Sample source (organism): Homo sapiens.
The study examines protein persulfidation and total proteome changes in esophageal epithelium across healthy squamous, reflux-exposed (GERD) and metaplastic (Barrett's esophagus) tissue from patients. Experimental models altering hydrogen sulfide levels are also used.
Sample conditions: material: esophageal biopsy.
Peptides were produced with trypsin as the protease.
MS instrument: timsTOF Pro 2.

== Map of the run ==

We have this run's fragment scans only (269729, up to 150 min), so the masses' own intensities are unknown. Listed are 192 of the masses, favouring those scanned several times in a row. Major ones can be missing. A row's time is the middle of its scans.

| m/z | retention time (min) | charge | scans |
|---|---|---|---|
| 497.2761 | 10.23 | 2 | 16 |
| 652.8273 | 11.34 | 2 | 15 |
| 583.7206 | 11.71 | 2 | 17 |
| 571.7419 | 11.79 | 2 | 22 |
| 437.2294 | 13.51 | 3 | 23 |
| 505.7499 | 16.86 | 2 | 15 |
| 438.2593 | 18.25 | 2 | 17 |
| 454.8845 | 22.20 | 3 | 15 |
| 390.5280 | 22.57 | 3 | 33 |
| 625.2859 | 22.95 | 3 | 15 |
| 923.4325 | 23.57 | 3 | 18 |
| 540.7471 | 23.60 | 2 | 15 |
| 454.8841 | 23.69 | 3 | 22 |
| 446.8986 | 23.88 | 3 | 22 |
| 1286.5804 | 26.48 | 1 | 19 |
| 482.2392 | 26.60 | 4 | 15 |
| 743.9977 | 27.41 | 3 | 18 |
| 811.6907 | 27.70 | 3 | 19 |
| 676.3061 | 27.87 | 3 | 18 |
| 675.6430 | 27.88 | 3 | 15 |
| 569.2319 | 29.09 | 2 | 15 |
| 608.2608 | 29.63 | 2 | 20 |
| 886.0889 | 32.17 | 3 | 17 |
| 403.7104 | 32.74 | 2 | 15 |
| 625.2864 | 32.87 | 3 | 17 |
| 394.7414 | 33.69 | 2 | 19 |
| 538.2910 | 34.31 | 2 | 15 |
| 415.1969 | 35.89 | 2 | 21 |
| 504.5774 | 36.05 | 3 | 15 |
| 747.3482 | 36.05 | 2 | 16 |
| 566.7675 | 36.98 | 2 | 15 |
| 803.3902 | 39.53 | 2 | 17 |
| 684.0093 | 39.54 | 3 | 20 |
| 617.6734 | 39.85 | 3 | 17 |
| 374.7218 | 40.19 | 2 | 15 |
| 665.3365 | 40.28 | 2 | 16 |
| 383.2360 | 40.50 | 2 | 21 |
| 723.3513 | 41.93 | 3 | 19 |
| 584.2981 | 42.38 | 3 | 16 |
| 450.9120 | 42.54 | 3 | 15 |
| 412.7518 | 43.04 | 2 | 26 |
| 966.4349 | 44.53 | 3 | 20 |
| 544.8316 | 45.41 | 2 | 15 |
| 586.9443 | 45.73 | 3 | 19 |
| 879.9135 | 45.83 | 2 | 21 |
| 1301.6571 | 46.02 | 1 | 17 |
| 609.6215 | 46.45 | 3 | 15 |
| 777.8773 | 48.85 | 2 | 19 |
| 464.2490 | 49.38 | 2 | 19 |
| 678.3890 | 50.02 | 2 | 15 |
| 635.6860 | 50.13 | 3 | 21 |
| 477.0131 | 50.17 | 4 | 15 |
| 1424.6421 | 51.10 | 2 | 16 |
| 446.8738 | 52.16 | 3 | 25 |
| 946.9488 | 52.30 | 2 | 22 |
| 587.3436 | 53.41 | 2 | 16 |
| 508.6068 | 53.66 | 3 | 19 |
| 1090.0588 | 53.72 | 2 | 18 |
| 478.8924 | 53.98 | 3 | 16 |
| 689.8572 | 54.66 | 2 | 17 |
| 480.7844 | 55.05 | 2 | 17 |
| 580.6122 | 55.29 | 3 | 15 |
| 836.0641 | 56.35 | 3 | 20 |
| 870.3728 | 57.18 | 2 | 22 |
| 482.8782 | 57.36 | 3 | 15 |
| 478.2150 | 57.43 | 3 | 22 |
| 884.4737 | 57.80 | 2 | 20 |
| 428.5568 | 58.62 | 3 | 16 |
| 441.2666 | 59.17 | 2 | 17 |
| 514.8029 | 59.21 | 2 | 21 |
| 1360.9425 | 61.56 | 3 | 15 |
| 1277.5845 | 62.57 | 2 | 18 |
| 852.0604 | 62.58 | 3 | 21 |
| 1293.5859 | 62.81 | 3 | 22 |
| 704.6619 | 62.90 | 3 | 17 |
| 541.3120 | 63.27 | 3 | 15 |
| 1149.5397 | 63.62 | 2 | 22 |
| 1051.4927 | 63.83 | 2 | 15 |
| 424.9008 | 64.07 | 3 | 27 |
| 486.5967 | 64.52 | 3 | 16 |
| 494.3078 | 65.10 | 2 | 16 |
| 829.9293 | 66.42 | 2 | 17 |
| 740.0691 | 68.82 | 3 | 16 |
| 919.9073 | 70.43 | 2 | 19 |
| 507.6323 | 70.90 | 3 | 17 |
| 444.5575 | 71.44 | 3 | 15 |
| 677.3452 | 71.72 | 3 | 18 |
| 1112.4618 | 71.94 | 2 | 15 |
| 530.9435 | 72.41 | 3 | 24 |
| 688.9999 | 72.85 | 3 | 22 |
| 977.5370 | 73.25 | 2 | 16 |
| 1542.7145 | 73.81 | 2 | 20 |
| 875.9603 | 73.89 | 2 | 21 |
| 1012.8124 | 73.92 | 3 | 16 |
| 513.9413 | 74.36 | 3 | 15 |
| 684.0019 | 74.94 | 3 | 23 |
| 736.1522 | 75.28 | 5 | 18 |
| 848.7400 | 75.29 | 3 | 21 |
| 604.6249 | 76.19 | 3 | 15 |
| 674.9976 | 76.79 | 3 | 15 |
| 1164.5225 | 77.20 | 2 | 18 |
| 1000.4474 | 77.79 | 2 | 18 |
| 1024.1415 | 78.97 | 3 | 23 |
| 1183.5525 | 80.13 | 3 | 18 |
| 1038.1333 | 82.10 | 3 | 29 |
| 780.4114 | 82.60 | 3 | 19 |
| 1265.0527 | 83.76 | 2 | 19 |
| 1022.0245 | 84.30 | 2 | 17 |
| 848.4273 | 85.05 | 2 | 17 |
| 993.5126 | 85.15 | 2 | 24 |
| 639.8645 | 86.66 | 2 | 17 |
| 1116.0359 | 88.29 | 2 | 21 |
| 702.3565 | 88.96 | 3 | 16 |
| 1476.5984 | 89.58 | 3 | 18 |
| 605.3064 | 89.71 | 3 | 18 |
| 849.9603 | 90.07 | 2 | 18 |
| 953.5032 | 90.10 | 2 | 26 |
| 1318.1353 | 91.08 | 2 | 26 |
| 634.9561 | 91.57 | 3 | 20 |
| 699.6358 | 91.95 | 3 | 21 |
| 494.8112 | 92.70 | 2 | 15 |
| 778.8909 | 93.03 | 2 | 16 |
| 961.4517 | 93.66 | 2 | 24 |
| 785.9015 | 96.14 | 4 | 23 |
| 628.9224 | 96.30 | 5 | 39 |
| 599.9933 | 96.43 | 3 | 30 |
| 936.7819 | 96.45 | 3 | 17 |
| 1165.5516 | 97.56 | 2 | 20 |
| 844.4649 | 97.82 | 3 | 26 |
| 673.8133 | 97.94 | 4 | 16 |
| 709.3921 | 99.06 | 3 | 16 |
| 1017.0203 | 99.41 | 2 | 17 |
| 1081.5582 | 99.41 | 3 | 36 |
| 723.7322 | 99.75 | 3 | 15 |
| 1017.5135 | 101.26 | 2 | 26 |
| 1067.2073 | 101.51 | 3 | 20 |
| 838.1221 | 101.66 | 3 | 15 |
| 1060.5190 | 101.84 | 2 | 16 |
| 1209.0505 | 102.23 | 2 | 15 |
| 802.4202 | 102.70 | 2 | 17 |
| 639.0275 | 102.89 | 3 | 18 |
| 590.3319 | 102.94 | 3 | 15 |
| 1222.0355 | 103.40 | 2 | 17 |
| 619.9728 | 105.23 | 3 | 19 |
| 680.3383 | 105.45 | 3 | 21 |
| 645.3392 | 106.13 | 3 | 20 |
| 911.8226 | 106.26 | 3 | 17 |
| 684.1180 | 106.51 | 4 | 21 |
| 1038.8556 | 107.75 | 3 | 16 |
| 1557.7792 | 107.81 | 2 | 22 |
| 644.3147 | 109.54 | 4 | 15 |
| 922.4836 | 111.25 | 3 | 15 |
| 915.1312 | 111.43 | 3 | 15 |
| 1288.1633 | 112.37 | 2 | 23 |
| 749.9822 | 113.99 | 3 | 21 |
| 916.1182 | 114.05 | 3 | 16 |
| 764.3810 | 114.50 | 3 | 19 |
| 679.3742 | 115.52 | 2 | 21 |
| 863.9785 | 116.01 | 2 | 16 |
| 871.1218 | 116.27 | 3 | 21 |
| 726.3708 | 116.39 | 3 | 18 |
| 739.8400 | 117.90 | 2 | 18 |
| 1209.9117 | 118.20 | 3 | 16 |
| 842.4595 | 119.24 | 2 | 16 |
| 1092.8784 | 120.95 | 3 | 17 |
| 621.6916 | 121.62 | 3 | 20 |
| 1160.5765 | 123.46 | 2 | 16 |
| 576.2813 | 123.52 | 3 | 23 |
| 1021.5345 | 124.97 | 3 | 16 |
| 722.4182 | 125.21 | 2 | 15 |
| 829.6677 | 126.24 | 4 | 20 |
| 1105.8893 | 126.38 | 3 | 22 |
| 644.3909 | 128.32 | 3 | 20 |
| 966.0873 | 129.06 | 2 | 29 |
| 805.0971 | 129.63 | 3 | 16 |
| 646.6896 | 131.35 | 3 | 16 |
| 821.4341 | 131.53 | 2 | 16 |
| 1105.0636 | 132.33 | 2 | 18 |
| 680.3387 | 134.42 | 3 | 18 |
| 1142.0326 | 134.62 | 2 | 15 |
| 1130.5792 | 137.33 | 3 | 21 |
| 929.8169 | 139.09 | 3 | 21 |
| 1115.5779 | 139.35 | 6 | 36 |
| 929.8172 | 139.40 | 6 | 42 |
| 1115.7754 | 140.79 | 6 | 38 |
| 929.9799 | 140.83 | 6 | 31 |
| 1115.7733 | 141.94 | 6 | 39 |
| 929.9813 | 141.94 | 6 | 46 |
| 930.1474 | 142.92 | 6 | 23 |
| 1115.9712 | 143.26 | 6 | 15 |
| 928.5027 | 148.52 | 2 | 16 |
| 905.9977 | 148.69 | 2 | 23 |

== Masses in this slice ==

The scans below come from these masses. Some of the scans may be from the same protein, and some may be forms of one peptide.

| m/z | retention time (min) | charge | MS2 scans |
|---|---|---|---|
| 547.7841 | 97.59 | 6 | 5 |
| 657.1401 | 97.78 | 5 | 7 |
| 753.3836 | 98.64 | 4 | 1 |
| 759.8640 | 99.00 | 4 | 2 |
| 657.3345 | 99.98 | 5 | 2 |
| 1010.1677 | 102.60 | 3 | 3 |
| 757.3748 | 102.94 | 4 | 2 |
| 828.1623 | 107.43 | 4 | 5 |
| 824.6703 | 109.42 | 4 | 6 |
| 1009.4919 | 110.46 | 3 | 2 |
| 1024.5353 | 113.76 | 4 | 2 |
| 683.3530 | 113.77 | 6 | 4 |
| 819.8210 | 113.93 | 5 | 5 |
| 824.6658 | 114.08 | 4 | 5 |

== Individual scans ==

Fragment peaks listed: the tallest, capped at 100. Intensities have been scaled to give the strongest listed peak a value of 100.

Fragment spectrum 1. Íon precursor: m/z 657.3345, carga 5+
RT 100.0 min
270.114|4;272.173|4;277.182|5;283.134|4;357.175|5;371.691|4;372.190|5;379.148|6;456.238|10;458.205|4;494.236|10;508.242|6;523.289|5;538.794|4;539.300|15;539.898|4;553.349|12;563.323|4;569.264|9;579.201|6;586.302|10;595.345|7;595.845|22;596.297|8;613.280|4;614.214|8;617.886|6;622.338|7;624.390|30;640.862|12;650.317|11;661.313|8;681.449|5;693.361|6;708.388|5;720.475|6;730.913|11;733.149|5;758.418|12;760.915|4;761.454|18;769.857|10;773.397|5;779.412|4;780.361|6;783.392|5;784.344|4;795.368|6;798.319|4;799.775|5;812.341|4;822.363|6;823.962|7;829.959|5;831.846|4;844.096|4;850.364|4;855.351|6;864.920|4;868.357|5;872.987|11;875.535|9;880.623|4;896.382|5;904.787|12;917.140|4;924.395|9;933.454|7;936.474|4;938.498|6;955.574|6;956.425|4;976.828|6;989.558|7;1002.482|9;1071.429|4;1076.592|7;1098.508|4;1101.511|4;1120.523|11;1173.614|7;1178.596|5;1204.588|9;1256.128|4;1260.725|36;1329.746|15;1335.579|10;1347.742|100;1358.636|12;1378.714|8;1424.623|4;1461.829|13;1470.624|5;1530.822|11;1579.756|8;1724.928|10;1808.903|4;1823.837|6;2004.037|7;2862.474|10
Fragment assignments: 553.349 is y4, 277.182 is y4^2, 624.390 is y5 +A, 761.454 is y6 +H, 989.558 is y8 +DL, 1076.592 is y9 +S, 538.794 is y9^2, 595.345 is y10^2 +L, 1260.725 is y11 +A, 1347.742 is y12 +S, 730.913 is y13^2 +L, 1178.596 is y21^2, 904.787 is y25^3, 357.175 is b4, 622.338 is y11-17^2, 1329.746 is y12-18, 1724.928 is y16-18, 2862.474 is y27-64
Top candidate: VADALTN[Deamidated]AVAHVDDM[Oxidation]PNALSALSDLHAHKLR [toss-up]; or VADALTNAVAHVDDM[Oxidation]PNALSALSDLHAHKLR isolated at M+1 [long shot]; or VADALTNAVAHVDDM[Oxidation]PN[Deamidated]ALSALSDLHAHKLR [long shot]
Protein: Hemoglobin subunit alpha (HBA1, P69905) (or a close relative), if the peptide is right

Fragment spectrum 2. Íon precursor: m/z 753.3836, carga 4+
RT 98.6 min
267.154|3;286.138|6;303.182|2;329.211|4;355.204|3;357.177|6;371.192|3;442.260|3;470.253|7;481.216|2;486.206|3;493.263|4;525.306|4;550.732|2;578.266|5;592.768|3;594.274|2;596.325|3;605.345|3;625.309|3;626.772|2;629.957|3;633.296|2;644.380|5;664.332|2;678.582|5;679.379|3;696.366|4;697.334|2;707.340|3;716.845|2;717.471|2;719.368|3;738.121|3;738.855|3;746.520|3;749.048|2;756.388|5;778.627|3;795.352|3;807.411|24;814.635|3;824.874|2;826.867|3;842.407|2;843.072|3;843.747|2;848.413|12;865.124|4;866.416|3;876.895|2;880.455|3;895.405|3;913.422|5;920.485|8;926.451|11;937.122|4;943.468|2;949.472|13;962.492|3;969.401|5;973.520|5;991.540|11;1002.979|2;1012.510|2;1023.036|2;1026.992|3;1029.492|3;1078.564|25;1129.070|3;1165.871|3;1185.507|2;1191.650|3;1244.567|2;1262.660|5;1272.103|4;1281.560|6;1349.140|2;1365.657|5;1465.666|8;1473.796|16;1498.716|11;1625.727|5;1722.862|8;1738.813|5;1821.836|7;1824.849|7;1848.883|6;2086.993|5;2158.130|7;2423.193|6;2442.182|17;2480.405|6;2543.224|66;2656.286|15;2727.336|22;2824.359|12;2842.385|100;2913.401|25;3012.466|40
Fragment assignments: no ion series assigned
Top candidate: unidentified

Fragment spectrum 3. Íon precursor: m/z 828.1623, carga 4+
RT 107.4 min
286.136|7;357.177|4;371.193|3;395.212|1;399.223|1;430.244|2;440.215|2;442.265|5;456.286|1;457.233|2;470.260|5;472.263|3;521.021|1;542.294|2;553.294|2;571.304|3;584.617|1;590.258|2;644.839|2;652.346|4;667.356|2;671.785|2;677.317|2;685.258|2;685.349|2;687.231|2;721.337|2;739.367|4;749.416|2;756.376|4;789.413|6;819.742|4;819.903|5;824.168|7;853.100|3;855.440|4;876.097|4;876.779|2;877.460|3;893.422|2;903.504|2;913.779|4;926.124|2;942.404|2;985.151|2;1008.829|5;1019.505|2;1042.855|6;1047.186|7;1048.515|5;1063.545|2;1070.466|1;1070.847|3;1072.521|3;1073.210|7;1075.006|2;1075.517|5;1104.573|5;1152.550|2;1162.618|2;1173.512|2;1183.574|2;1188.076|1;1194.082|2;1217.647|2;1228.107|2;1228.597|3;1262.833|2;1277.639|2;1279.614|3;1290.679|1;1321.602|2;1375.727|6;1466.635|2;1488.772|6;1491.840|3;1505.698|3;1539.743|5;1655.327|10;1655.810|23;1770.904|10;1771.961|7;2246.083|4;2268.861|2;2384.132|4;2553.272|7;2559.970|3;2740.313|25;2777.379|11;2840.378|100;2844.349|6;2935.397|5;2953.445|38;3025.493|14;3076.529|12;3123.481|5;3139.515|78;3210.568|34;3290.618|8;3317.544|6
Fragment assignments: 1104.573 is y9, 1217.647 is y10 +L, 430.244 is y11^3 +A, 1375.727 is y12 +S, 2384.132 is y21, 1228.107 is y22^2 +A, 913.779 is y25^3 +NAV, 2840.378 is y26 +T, 2953.445 is y27 +L, 985.151 is y27^3, 1008.829 is y28^3 +A, 3139.515 is y29 +D, 1047.186 is y29^3, 3210.568 is y30 +A, 1070.847 is y30^3, 286.136 is b3 +VAD, 357.177 is b4 +A, 470.260 is b5 +L, 571.304 is b6 +T, 685.349 is b7 +N, 756.376 is b8 +A, 855.440 is b9 +V, 1063.545 is b11 +AH, 1162.618 is b12 +V, 1277.639 is b13 +D, 877.460 is y16-17^2, 1183.574 is y21-18^2, 2935.397 is y27-18, 553.294 is b6-18, 739.367 is b8-17, 1655.327 is p^2
Top candidate: VADALTNAVAHVDDM[Oxidation]PNALSALSDLHAHK[Formyl]LR [likely]; or VADALTNAVAHVDDM[Oxidation]PNALSALS[Formyl]DLHAHKLR [long shot]
The peaks do not settle the modification site.
Protein: Hemoglobin subunit alpha (HBA1, P69905) (or a close relative)

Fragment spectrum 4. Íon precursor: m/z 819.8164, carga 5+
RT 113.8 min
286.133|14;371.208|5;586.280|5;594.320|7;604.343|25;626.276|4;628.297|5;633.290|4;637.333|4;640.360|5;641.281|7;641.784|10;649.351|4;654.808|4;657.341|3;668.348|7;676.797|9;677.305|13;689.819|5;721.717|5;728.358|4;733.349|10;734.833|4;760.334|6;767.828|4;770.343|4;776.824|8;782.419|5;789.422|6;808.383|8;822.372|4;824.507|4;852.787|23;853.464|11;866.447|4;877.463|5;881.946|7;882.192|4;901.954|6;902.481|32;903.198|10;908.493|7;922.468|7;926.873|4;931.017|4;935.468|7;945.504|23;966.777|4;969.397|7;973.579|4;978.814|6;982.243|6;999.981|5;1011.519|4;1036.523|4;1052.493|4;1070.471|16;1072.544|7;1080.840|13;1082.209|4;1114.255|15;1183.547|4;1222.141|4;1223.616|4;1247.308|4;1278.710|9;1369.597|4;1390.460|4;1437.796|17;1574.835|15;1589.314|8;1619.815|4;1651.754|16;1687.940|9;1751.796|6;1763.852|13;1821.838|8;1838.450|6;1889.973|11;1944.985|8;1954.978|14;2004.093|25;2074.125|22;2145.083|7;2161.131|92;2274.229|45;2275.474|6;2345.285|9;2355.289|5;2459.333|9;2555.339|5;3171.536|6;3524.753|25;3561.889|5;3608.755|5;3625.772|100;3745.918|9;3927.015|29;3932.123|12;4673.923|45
Fragment assignments: no ion series assigned
Top candidate: no confident match

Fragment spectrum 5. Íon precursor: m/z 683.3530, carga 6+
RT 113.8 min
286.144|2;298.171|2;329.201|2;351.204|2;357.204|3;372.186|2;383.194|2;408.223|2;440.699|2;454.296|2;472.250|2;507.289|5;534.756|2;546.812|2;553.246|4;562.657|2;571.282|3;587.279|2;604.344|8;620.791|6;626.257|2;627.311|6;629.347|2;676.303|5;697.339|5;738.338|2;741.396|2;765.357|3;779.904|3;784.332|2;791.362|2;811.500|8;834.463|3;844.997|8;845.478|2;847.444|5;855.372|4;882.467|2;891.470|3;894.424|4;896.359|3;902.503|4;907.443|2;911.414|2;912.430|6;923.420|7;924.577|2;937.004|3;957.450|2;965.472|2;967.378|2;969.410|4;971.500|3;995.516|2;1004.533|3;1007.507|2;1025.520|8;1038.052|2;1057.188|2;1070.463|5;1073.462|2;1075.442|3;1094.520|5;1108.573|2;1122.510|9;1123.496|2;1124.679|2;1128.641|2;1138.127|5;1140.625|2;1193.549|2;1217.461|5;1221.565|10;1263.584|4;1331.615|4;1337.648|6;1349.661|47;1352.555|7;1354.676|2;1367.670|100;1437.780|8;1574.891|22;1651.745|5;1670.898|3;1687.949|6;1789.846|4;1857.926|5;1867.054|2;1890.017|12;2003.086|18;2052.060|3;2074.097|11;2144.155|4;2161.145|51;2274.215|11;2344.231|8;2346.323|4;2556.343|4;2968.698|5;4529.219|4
Fragment assignments: 408.223 is y3 +NFK, 507.289 is y4 +V, 604.344 is y5 +P, 1574.891 is y13, 1687.949 is y14 +L, 1890.017 is y16 +SD, 2003.086 is y17 +L, 2161.145 is y19 +SA, 2274.215 is y20 +L, 2556.343 is y23 +PNA, 1057.188 is y28^3, 286.144 is b3 +VAD, 911.414 is b18^2, 937.004 is y16-17^2, 2144.155 is y19-17, 1128.641 is y20-18^2, 1094.520 is b22-18^2
Top candidate: VADALTNAVAHVDDM[Oxidation]PNALSALSDLHAHKLR[Methyl]VDPVNFK [long shot]; or VADALTNAVAHVDDM[Oxidation]PNALSALSDLHAHKLRVD[Methyl]PVNFK [long shot]; or VADALTNAVAHVDDM[Oxidation]PNALSALSDLHAHK[Methyl]LRVDPVNFK [long shot]
The peaks do not settle the modification site.
Protein: Hemoglobin subunit alpha (HBA1, P69905) (or a close relative), if the peptide is right

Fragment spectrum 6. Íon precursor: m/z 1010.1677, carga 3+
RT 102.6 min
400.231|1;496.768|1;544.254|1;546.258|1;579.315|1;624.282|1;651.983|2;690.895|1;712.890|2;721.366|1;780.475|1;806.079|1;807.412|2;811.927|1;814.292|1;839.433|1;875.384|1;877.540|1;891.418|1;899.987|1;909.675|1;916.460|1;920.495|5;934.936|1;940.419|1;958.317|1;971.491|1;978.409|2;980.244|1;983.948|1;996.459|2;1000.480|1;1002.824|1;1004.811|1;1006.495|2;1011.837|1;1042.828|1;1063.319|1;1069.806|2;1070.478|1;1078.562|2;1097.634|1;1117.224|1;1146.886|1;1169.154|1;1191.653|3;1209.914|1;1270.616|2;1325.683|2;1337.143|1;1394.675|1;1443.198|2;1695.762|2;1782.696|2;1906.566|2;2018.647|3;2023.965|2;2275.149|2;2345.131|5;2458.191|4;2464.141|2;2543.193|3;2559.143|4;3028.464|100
Fragment assignments: 807.412 is y7, 920.495 is y8 +L, 1078.562 is y10 +SA, 1191.653 is y11 +L, 2458.191 is y23, 875.384 is b17-17^2
Top candidate: VADALTNAVAHVDDM[Oxidation]P[Oxidation]NALSALSDLHAHK [long shot]; or VADALTNAVAH[Oxidation]VDDM[Oxidation]PNALSALSDLHAHK [long shot]
The peaks do not settle the modification site.
Protein: Hemoglobin subunit alpha (HBA1, P69905) (or a close relative), if the peptide is right

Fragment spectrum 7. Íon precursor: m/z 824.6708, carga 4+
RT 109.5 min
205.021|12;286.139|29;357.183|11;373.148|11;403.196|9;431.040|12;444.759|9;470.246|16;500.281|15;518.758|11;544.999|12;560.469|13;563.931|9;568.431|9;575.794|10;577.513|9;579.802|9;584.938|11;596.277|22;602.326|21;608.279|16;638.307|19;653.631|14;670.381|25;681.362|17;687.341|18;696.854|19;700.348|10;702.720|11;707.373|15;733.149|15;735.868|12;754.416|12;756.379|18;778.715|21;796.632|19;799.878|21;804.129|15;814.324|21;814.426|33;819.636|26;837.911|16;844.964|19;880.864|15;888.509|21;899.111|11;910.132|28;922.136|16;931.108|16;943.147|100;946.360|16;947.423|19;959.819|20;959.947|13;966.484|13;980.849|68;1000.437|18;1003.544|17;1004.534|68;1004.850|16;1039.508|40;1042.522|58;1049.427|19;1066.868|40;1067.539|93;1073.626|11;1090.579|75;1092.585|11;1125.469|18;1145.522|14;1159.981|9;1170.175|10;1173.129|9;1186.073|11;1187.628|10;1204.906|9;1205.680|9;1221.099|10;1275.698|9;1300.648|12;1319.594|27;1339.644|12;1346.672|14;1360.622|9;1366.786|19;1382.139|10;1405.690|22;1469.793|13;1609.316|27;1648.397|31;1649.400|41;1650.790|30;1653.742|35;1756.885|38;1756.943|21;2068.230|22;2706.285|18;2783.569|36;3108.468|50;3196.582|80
Fragment assignments: no ion series assigned
Top candidate: not identified

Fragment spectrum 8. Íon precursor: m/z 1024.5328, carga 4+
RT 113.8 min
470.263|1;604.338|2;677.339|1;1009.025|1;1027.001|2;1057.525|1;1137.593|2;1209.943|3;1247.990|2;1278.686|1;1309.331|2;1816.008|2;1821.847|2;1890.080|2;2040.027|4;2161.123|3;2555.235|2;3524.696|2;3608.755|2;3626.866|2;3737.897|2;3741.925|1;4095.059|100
Fragment assignments: no ion series assigned
Top candidate: unassigned

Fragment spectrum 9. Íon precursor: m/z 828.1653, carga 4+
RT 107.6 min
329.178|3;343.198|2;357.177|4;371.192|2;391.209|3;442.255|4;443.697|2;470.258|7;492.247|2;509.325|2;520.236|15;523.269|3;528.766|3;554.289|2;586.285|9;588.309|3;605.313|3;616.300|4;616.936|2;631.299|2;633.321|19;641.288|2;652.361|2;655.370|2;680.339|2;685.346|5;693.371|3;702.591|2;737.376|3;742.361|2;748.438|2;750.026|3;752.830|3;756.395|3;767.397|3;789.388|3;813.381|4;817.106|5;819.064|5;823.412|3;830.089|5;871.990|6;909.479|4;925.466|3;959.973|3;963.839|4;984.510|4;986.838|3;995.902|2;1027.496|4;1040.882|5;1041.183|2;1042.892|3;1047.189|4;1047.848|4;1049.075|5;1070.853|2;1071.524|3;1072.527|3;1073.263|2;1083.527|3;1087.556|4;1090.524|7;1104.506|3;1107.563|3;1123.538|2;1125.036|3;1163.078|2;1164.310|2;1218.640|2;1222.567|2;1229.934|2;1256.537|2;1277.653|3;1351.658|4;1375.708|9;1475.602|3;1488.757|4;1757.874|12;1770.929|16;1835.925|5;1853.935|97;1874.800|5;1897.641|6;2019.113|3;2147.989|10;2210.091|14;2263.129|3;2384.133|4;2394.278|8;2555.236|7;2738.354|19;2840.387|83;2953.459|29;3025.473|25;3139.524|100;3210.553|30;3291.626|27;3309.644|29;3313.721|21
Fragment assignments: no ion series assigned
Top candidate: none found

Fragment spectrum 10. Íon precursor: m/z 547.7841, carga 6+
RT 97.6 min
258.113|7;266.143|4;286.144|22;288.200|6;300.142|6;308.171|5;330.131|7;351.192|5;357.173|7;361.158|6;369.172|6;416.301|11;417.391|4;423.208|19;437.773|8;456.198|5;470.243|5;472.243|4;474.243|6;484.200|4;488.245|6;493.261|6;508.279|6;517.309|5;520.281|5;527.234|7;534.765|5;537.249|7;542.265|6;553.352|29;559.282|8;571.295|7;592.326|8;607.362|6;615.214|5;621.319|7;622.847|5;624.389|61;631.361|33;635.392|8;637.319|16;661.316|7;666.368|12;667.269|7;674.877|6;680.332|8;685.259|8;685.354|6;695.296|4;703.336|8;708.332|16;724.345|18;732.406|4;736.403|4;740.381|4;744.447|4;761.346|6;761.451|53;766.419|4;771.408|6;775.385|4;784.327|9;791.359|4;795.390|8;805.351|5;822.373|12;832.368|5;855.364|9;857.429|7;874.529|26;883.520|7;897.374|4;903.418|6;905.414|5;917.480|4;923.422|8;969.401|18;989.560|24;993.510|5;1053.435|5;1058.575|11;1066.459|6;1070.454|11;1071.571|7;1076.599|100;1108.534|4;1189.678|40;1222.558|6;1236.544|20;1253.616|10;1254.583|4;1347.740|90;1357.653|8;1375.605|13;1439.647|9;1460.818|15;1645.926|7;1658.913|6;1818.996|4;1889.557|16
Fragment assignments: 288.200 is y2 +LR, 416.301 is y3 +K, 553.352 is y4 +H, 624.389 is y5 +A, 761.451 is y6 +H, 874.529 is y7 +L, 437.773 is y7^2, 989.560 is y8 +D, 1076.599 is y9 +S, 1189.678 is y10 +L, 1347.740 is y12 +SA, 1460.818 is y13 +L, 1645.926 is y15 +NA, 740.381 is y20^3, 286.144 is b3 +VAD, 357.173 is b4 +A, 685.354 is b7 +LTN, 607.362 is y5-17, 1058.575 is y9-18, 761.346 is b15-18^2, 308.171 is int(VAH), 330.131 is int(VDD)
Top candidate: VADALTNAVAHVDDM[Oxidation]PNALSALSDLHAHKLR [near certain]
Protein: Hemoglobin subunit alpha (HBA1, P69905) (or a close relative)

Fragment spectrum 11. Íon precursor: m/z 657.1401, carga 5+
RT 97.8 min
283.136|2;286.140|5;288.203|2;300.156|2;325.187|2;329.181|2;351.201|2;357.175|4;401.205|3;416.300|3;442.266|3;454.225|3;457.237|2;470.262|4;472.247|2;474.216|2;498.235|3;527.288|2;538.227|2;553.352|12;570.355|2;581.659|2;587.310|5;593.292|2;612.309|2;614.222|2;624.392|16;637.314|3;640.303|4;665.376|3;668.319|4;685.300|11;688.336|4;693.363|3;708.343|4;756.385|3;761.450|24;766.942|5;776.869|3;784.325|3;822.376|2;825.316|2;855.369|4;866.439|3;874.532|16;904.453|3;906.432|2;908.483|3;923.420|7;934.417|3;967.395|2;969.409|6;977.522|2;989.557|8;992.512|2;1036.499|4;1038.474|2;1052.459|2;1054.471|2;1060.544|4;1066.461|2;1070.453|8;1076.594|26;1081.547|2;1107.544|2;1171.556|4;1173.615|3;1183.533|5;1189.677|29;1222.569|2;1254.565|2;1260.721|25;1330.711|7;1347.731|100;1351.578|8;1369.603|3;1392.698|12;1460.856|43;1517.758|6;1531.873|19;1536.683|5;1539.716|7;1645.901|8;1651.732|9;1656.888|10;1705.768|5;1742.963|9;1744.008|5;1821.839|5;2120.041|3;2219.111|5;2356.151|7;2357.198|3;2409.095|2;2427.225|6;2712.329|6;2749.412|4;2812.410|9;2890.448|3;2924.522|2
The same neutral mass as scan 10, in a different charge state and at about the same time. The peaks in common include that scan's y5, y6, y7, y8, y9, y10, y12 and y15.
Fragment assignments: 288.203 is y2 +LR, 416.300 is y3 +K, 553.352 is y4 +H, 624.392 is y5 +A, 761.450 is y6 +H, 874.532 is y7 +L, 989.557 is y8 +D, 1076.594 is y9 +S, 1189.677 is y10 +L, 1260.721 is y11 +A, 1347.731 is y12 +S, 1460.856 is y13 +L, 1531.873 is y14 +A, 1645.901 is y15 +N, 1742.963 is y16 +P, 581.659 is y16^3, 2120.041 is y19 +DDM[Oxidation], 1060.544 is y19^2, 2219.111 is y20 +V, 2356.151 is y21 +H, 2427.225 is y22 +A, 866.439 is y24^3 +AV, 904.453 is y25^3 +N, 2812.410 is y26 +T, 286.140 is b3 +VAD, 357.175 is b4 +A, 470.262 is b5 +L, 756.385 is b8 +TNA, 1392.698 is b14, 1539.716 is b15 +M[Oxidation], 1821.839 is b18 +PNA, 1330.711 is y12-17, 665.376 is y12-18^2, 668.319 is b7-17, 908.483 is b10-18, 688.336 is b14-17^2, 1038.474 is b21-17^2, 2712.329 is b27-17, 329.181 is a4, 442.266 is a5, 300.156 is int(DAL), 401.205 is int(DALT)
Top candidate: VADALTNAVAHVDDM[Oxidation]PNALSALSDLHAHKLR [near certain]
Protein: Hemoglobin subunit alpha (HBA1, P69905) (or a close relative)

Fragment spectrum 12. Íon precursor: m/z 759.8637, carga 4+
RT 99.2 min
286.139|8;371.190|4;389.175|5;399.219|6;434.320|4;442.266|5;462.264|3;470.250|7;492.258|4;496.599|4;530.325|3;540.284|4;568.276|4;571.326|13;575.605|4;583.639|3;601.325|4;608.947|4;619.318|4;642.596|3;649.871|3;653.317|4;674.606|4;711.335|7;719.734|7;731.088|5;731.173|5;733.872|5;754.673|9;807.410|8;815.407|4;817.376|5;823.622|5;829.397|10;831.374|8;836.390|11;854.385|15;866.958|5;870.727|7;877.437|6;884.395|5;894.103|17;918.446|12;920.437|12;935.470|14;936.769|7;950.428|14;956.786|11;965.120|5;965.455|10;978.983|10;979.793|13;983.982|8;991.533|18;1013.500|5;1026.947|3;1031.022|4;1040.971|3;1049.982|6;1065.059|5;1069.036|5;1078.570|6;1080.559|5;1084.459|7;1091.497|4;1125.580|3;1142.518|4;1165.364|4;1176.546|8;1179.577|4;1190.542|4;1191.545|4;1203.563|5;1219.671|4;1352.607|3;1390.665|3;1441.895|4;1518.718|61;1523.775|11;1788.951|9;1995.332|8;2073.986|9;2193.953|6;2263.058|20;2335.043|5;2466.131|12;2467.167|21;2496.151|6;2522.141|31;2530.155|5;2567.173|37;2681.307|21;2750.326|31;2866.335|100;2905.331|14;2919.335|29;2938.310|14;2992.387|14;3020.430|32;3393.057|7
Fragment assignments: 492.258 is y4, 807.410 is y7 +SDL, 991.533 is y9 +AL, 1078.570 is y10 +S, 1091.497 is y20^2, 1176.546 is y22^2 +AV, 2466.131 is y23 +N, 2567.173 is y24 +T, 894.103 is y25^3 +L, 2866.335 is y27 +DA, 979.793 is y28^3 +A, 286.139 is b3 +VAD, 918.446 is b27^3, 2263.058 is y21-18, 2335.043 is y22-17, 2919.335 is y28-18, 1049.982 is b21-18^2, 1518.718 is p^2, 371.190 is int(ADAL)
Top candidate: VADALTNAVAHVDDM[Oxidation]PNALSALSDLHAHK + an aluminium ion in place of three protons (+23.958 Da) (site open) [long shot]
Protein: Hemoglobin subunit alpha (HBA1, P69905) (or a close relative), if the peptide is right

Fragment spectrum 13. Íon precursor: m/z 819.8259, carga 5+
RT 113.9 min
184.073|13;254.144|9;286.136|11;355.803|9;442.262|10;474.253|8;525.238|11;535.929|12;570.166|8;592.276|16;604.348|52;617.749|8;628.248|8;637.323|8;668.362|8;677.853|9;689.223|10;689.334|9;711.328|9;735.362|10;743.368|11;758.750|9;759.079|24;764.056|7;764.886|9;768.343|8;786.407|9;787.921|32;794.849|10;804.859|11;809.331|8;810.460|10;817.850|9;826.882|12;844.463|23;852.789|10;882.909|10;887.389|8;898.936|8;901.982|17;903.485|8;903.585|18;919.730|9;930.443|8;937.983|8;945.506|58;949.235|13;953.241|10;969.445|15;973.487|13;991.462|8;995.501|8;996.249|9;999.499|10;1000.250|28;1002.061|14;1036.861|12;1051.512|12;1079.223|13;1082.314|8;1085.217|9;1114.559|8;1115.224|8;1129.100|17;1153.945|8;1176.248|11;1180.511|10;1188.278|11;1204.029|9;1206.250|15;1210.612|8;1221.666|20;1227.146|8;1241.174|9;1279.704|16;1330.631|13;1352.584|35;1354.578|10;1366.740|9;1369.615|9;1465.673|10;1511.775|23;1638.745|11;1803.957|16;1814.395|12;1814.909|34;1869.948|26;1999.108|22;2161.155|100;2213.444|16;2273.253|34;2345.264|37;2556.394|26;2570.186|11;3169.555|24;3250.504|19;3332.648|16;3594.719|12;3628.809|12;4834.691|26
Fragment assignments: no ion series assigned
Top candidate: no peptide assigned

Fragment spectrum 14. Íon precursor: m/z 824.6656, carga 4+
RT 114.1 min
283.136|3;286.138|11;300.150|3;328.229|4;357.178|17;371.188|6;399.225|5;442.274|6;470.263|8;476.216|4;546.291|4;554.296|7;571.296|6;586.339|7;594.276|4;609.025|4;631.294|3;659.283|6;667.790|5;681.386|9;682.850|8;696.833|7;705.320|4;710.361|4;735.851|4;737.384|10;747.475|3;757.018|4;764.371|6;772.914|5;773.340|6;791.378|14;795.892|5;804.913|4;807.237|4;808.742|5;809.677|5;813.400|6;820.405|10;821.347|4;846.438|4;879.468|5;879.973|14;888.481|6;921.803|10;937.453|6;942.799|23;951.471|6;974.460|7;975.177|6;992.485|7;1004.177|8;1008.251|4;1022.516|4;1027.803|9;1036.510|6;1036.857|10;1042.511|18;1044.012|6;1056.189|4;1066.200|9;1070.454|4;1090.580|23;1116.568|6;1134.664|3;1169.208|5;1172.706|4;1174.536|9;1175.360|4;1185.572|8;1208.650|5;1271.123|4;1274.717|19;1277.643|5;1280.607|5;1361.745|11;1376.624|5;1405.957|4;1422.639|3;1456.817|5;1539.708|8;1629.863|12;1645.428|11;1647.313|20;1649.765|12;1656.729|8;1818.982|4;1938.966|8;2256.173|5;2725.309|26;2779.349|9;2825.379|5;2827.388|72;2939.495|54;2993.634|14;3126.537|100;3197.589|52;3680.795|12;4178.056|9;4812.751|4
Fragment assignments: no ion series assigned
Top candidate: no reliable match

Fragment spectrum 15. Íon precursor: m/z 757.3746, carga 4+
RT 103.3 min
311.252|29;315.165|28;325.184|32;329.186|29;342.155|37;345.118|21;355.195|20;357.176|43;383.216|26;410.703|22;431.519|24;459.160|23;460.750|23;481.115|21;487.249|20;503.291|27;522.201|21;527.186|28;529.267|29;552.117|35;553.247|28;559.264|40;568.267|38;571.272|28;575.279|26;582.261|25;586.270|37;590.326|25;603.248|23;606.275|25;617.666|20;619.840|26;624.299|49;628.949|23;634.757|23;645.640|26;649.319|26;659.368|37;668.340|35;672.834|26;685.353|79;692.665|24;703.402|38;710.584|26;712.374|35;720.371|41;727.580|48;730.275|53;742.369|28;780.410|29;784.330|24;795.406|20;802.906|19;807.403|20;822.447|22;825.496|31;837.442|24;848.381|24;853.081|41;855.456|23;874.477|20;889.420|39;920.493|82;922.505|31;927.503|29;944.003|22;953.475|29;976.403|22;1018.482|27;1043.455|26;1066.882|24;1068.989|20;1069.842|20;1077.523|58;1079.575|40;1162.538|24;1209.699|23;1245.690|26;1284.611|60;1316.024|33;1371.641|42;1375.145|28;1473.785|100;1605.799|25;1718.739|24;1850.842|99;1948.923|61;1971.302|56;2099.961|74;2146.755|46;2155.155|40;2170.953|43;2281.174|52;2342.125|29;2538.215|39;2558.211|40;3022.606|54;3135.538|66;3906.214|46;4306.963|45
Fragment assignments: no ion series assigned
Top candidate: unassigned

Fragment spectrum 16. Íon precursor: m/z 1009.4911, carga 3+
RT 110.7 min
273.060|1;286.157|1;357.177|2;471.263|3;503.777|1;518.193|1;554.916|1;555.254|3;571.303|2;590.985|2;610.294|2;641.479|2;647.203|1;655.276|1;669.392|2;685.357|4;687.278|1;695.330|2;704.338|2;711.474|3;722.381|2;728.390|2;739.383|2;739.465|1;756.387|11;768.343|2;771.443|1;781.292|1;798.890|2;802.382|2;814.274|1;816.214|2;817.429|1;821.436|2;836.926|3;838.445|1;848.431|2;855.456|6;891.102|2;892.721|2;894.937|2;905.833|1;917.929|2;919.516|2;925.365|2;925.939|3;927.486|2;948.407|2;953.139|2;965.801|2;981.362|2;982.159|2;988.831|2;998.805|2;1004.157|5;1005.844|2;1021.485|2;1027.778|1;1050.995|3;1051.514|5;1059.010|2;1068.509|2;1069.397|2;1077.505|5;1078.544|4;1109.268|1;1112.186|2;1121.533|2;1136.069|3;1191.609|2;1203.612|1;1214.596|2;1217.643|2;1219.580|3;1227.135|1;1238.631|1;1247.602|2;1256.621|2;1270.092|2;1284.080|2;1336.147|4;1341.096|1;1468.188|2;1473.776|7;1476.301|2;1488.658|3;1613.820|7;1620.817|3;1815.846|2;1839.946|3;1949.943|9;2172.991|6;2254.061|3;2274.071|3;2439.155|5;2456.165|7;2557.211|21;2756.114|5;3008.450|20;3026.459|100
Fragment assignments: no ion series assigned
Top candidate: no reliable match

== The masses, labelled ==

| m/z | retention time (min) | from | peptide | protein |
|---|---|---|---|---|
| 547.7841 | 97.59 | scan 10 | VADALTNAVAHVDDM[Oxidation]PNALSALSDLHAHKLR | HBA1 (or a close relative) |
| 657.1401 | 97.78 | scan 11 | VADALTNAVAHVDDM[Oxidation]PNALSALSDLHAHKLR | HBA1 (or a close relative) |
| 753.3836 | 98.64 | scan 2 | unknown | - |
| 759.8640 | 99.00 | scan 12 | VADALTNAVAHVDDM[Oxidation]PNALSALSDLHAHK + an aluminium ion in place of three protons (+23.958 Da) (site open) (only a guess) | HBA1 (or a close relative), if the peptide is right |
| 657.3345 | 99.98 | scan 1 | VADALTN[Deamidated]AVAHVDDM[Oxidation]PNALSALSDLHAHKLR (uncertain) | HBA1 (or a close relative), if the peptide is right |
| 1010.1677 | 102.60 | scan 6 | VADALTNAVAHVDDM[Oxidation]P[Oxidation]NALSALSDLHAHK (only a guess) | HBA1 (or a close relative), if the peptide is right |
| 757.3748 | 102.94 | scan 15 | unknown | - |
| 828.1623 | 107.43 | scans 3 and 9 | VADALTNAVAHVDDM[Oxidation]PNALSALSDLHAHK[Formyl]LR (site uncertain) | HBA1 (or a close relative) |
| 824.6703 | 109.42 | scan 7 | unknown | - |
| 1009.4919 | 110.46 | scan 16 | unknown | - |
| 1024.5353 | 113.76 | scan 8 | unknown | - |
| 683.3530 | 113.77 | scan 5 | VADALTNAVAHVDDM[Oxidation]PNALSALSDLHAHKLR[Methyl]VDPVNFK (only a guess) | HBA1 (or a close relative), if the peptide is right |
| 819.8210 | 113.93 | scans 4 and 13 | unknown | - |
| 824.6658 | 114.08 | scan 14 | unknown | - |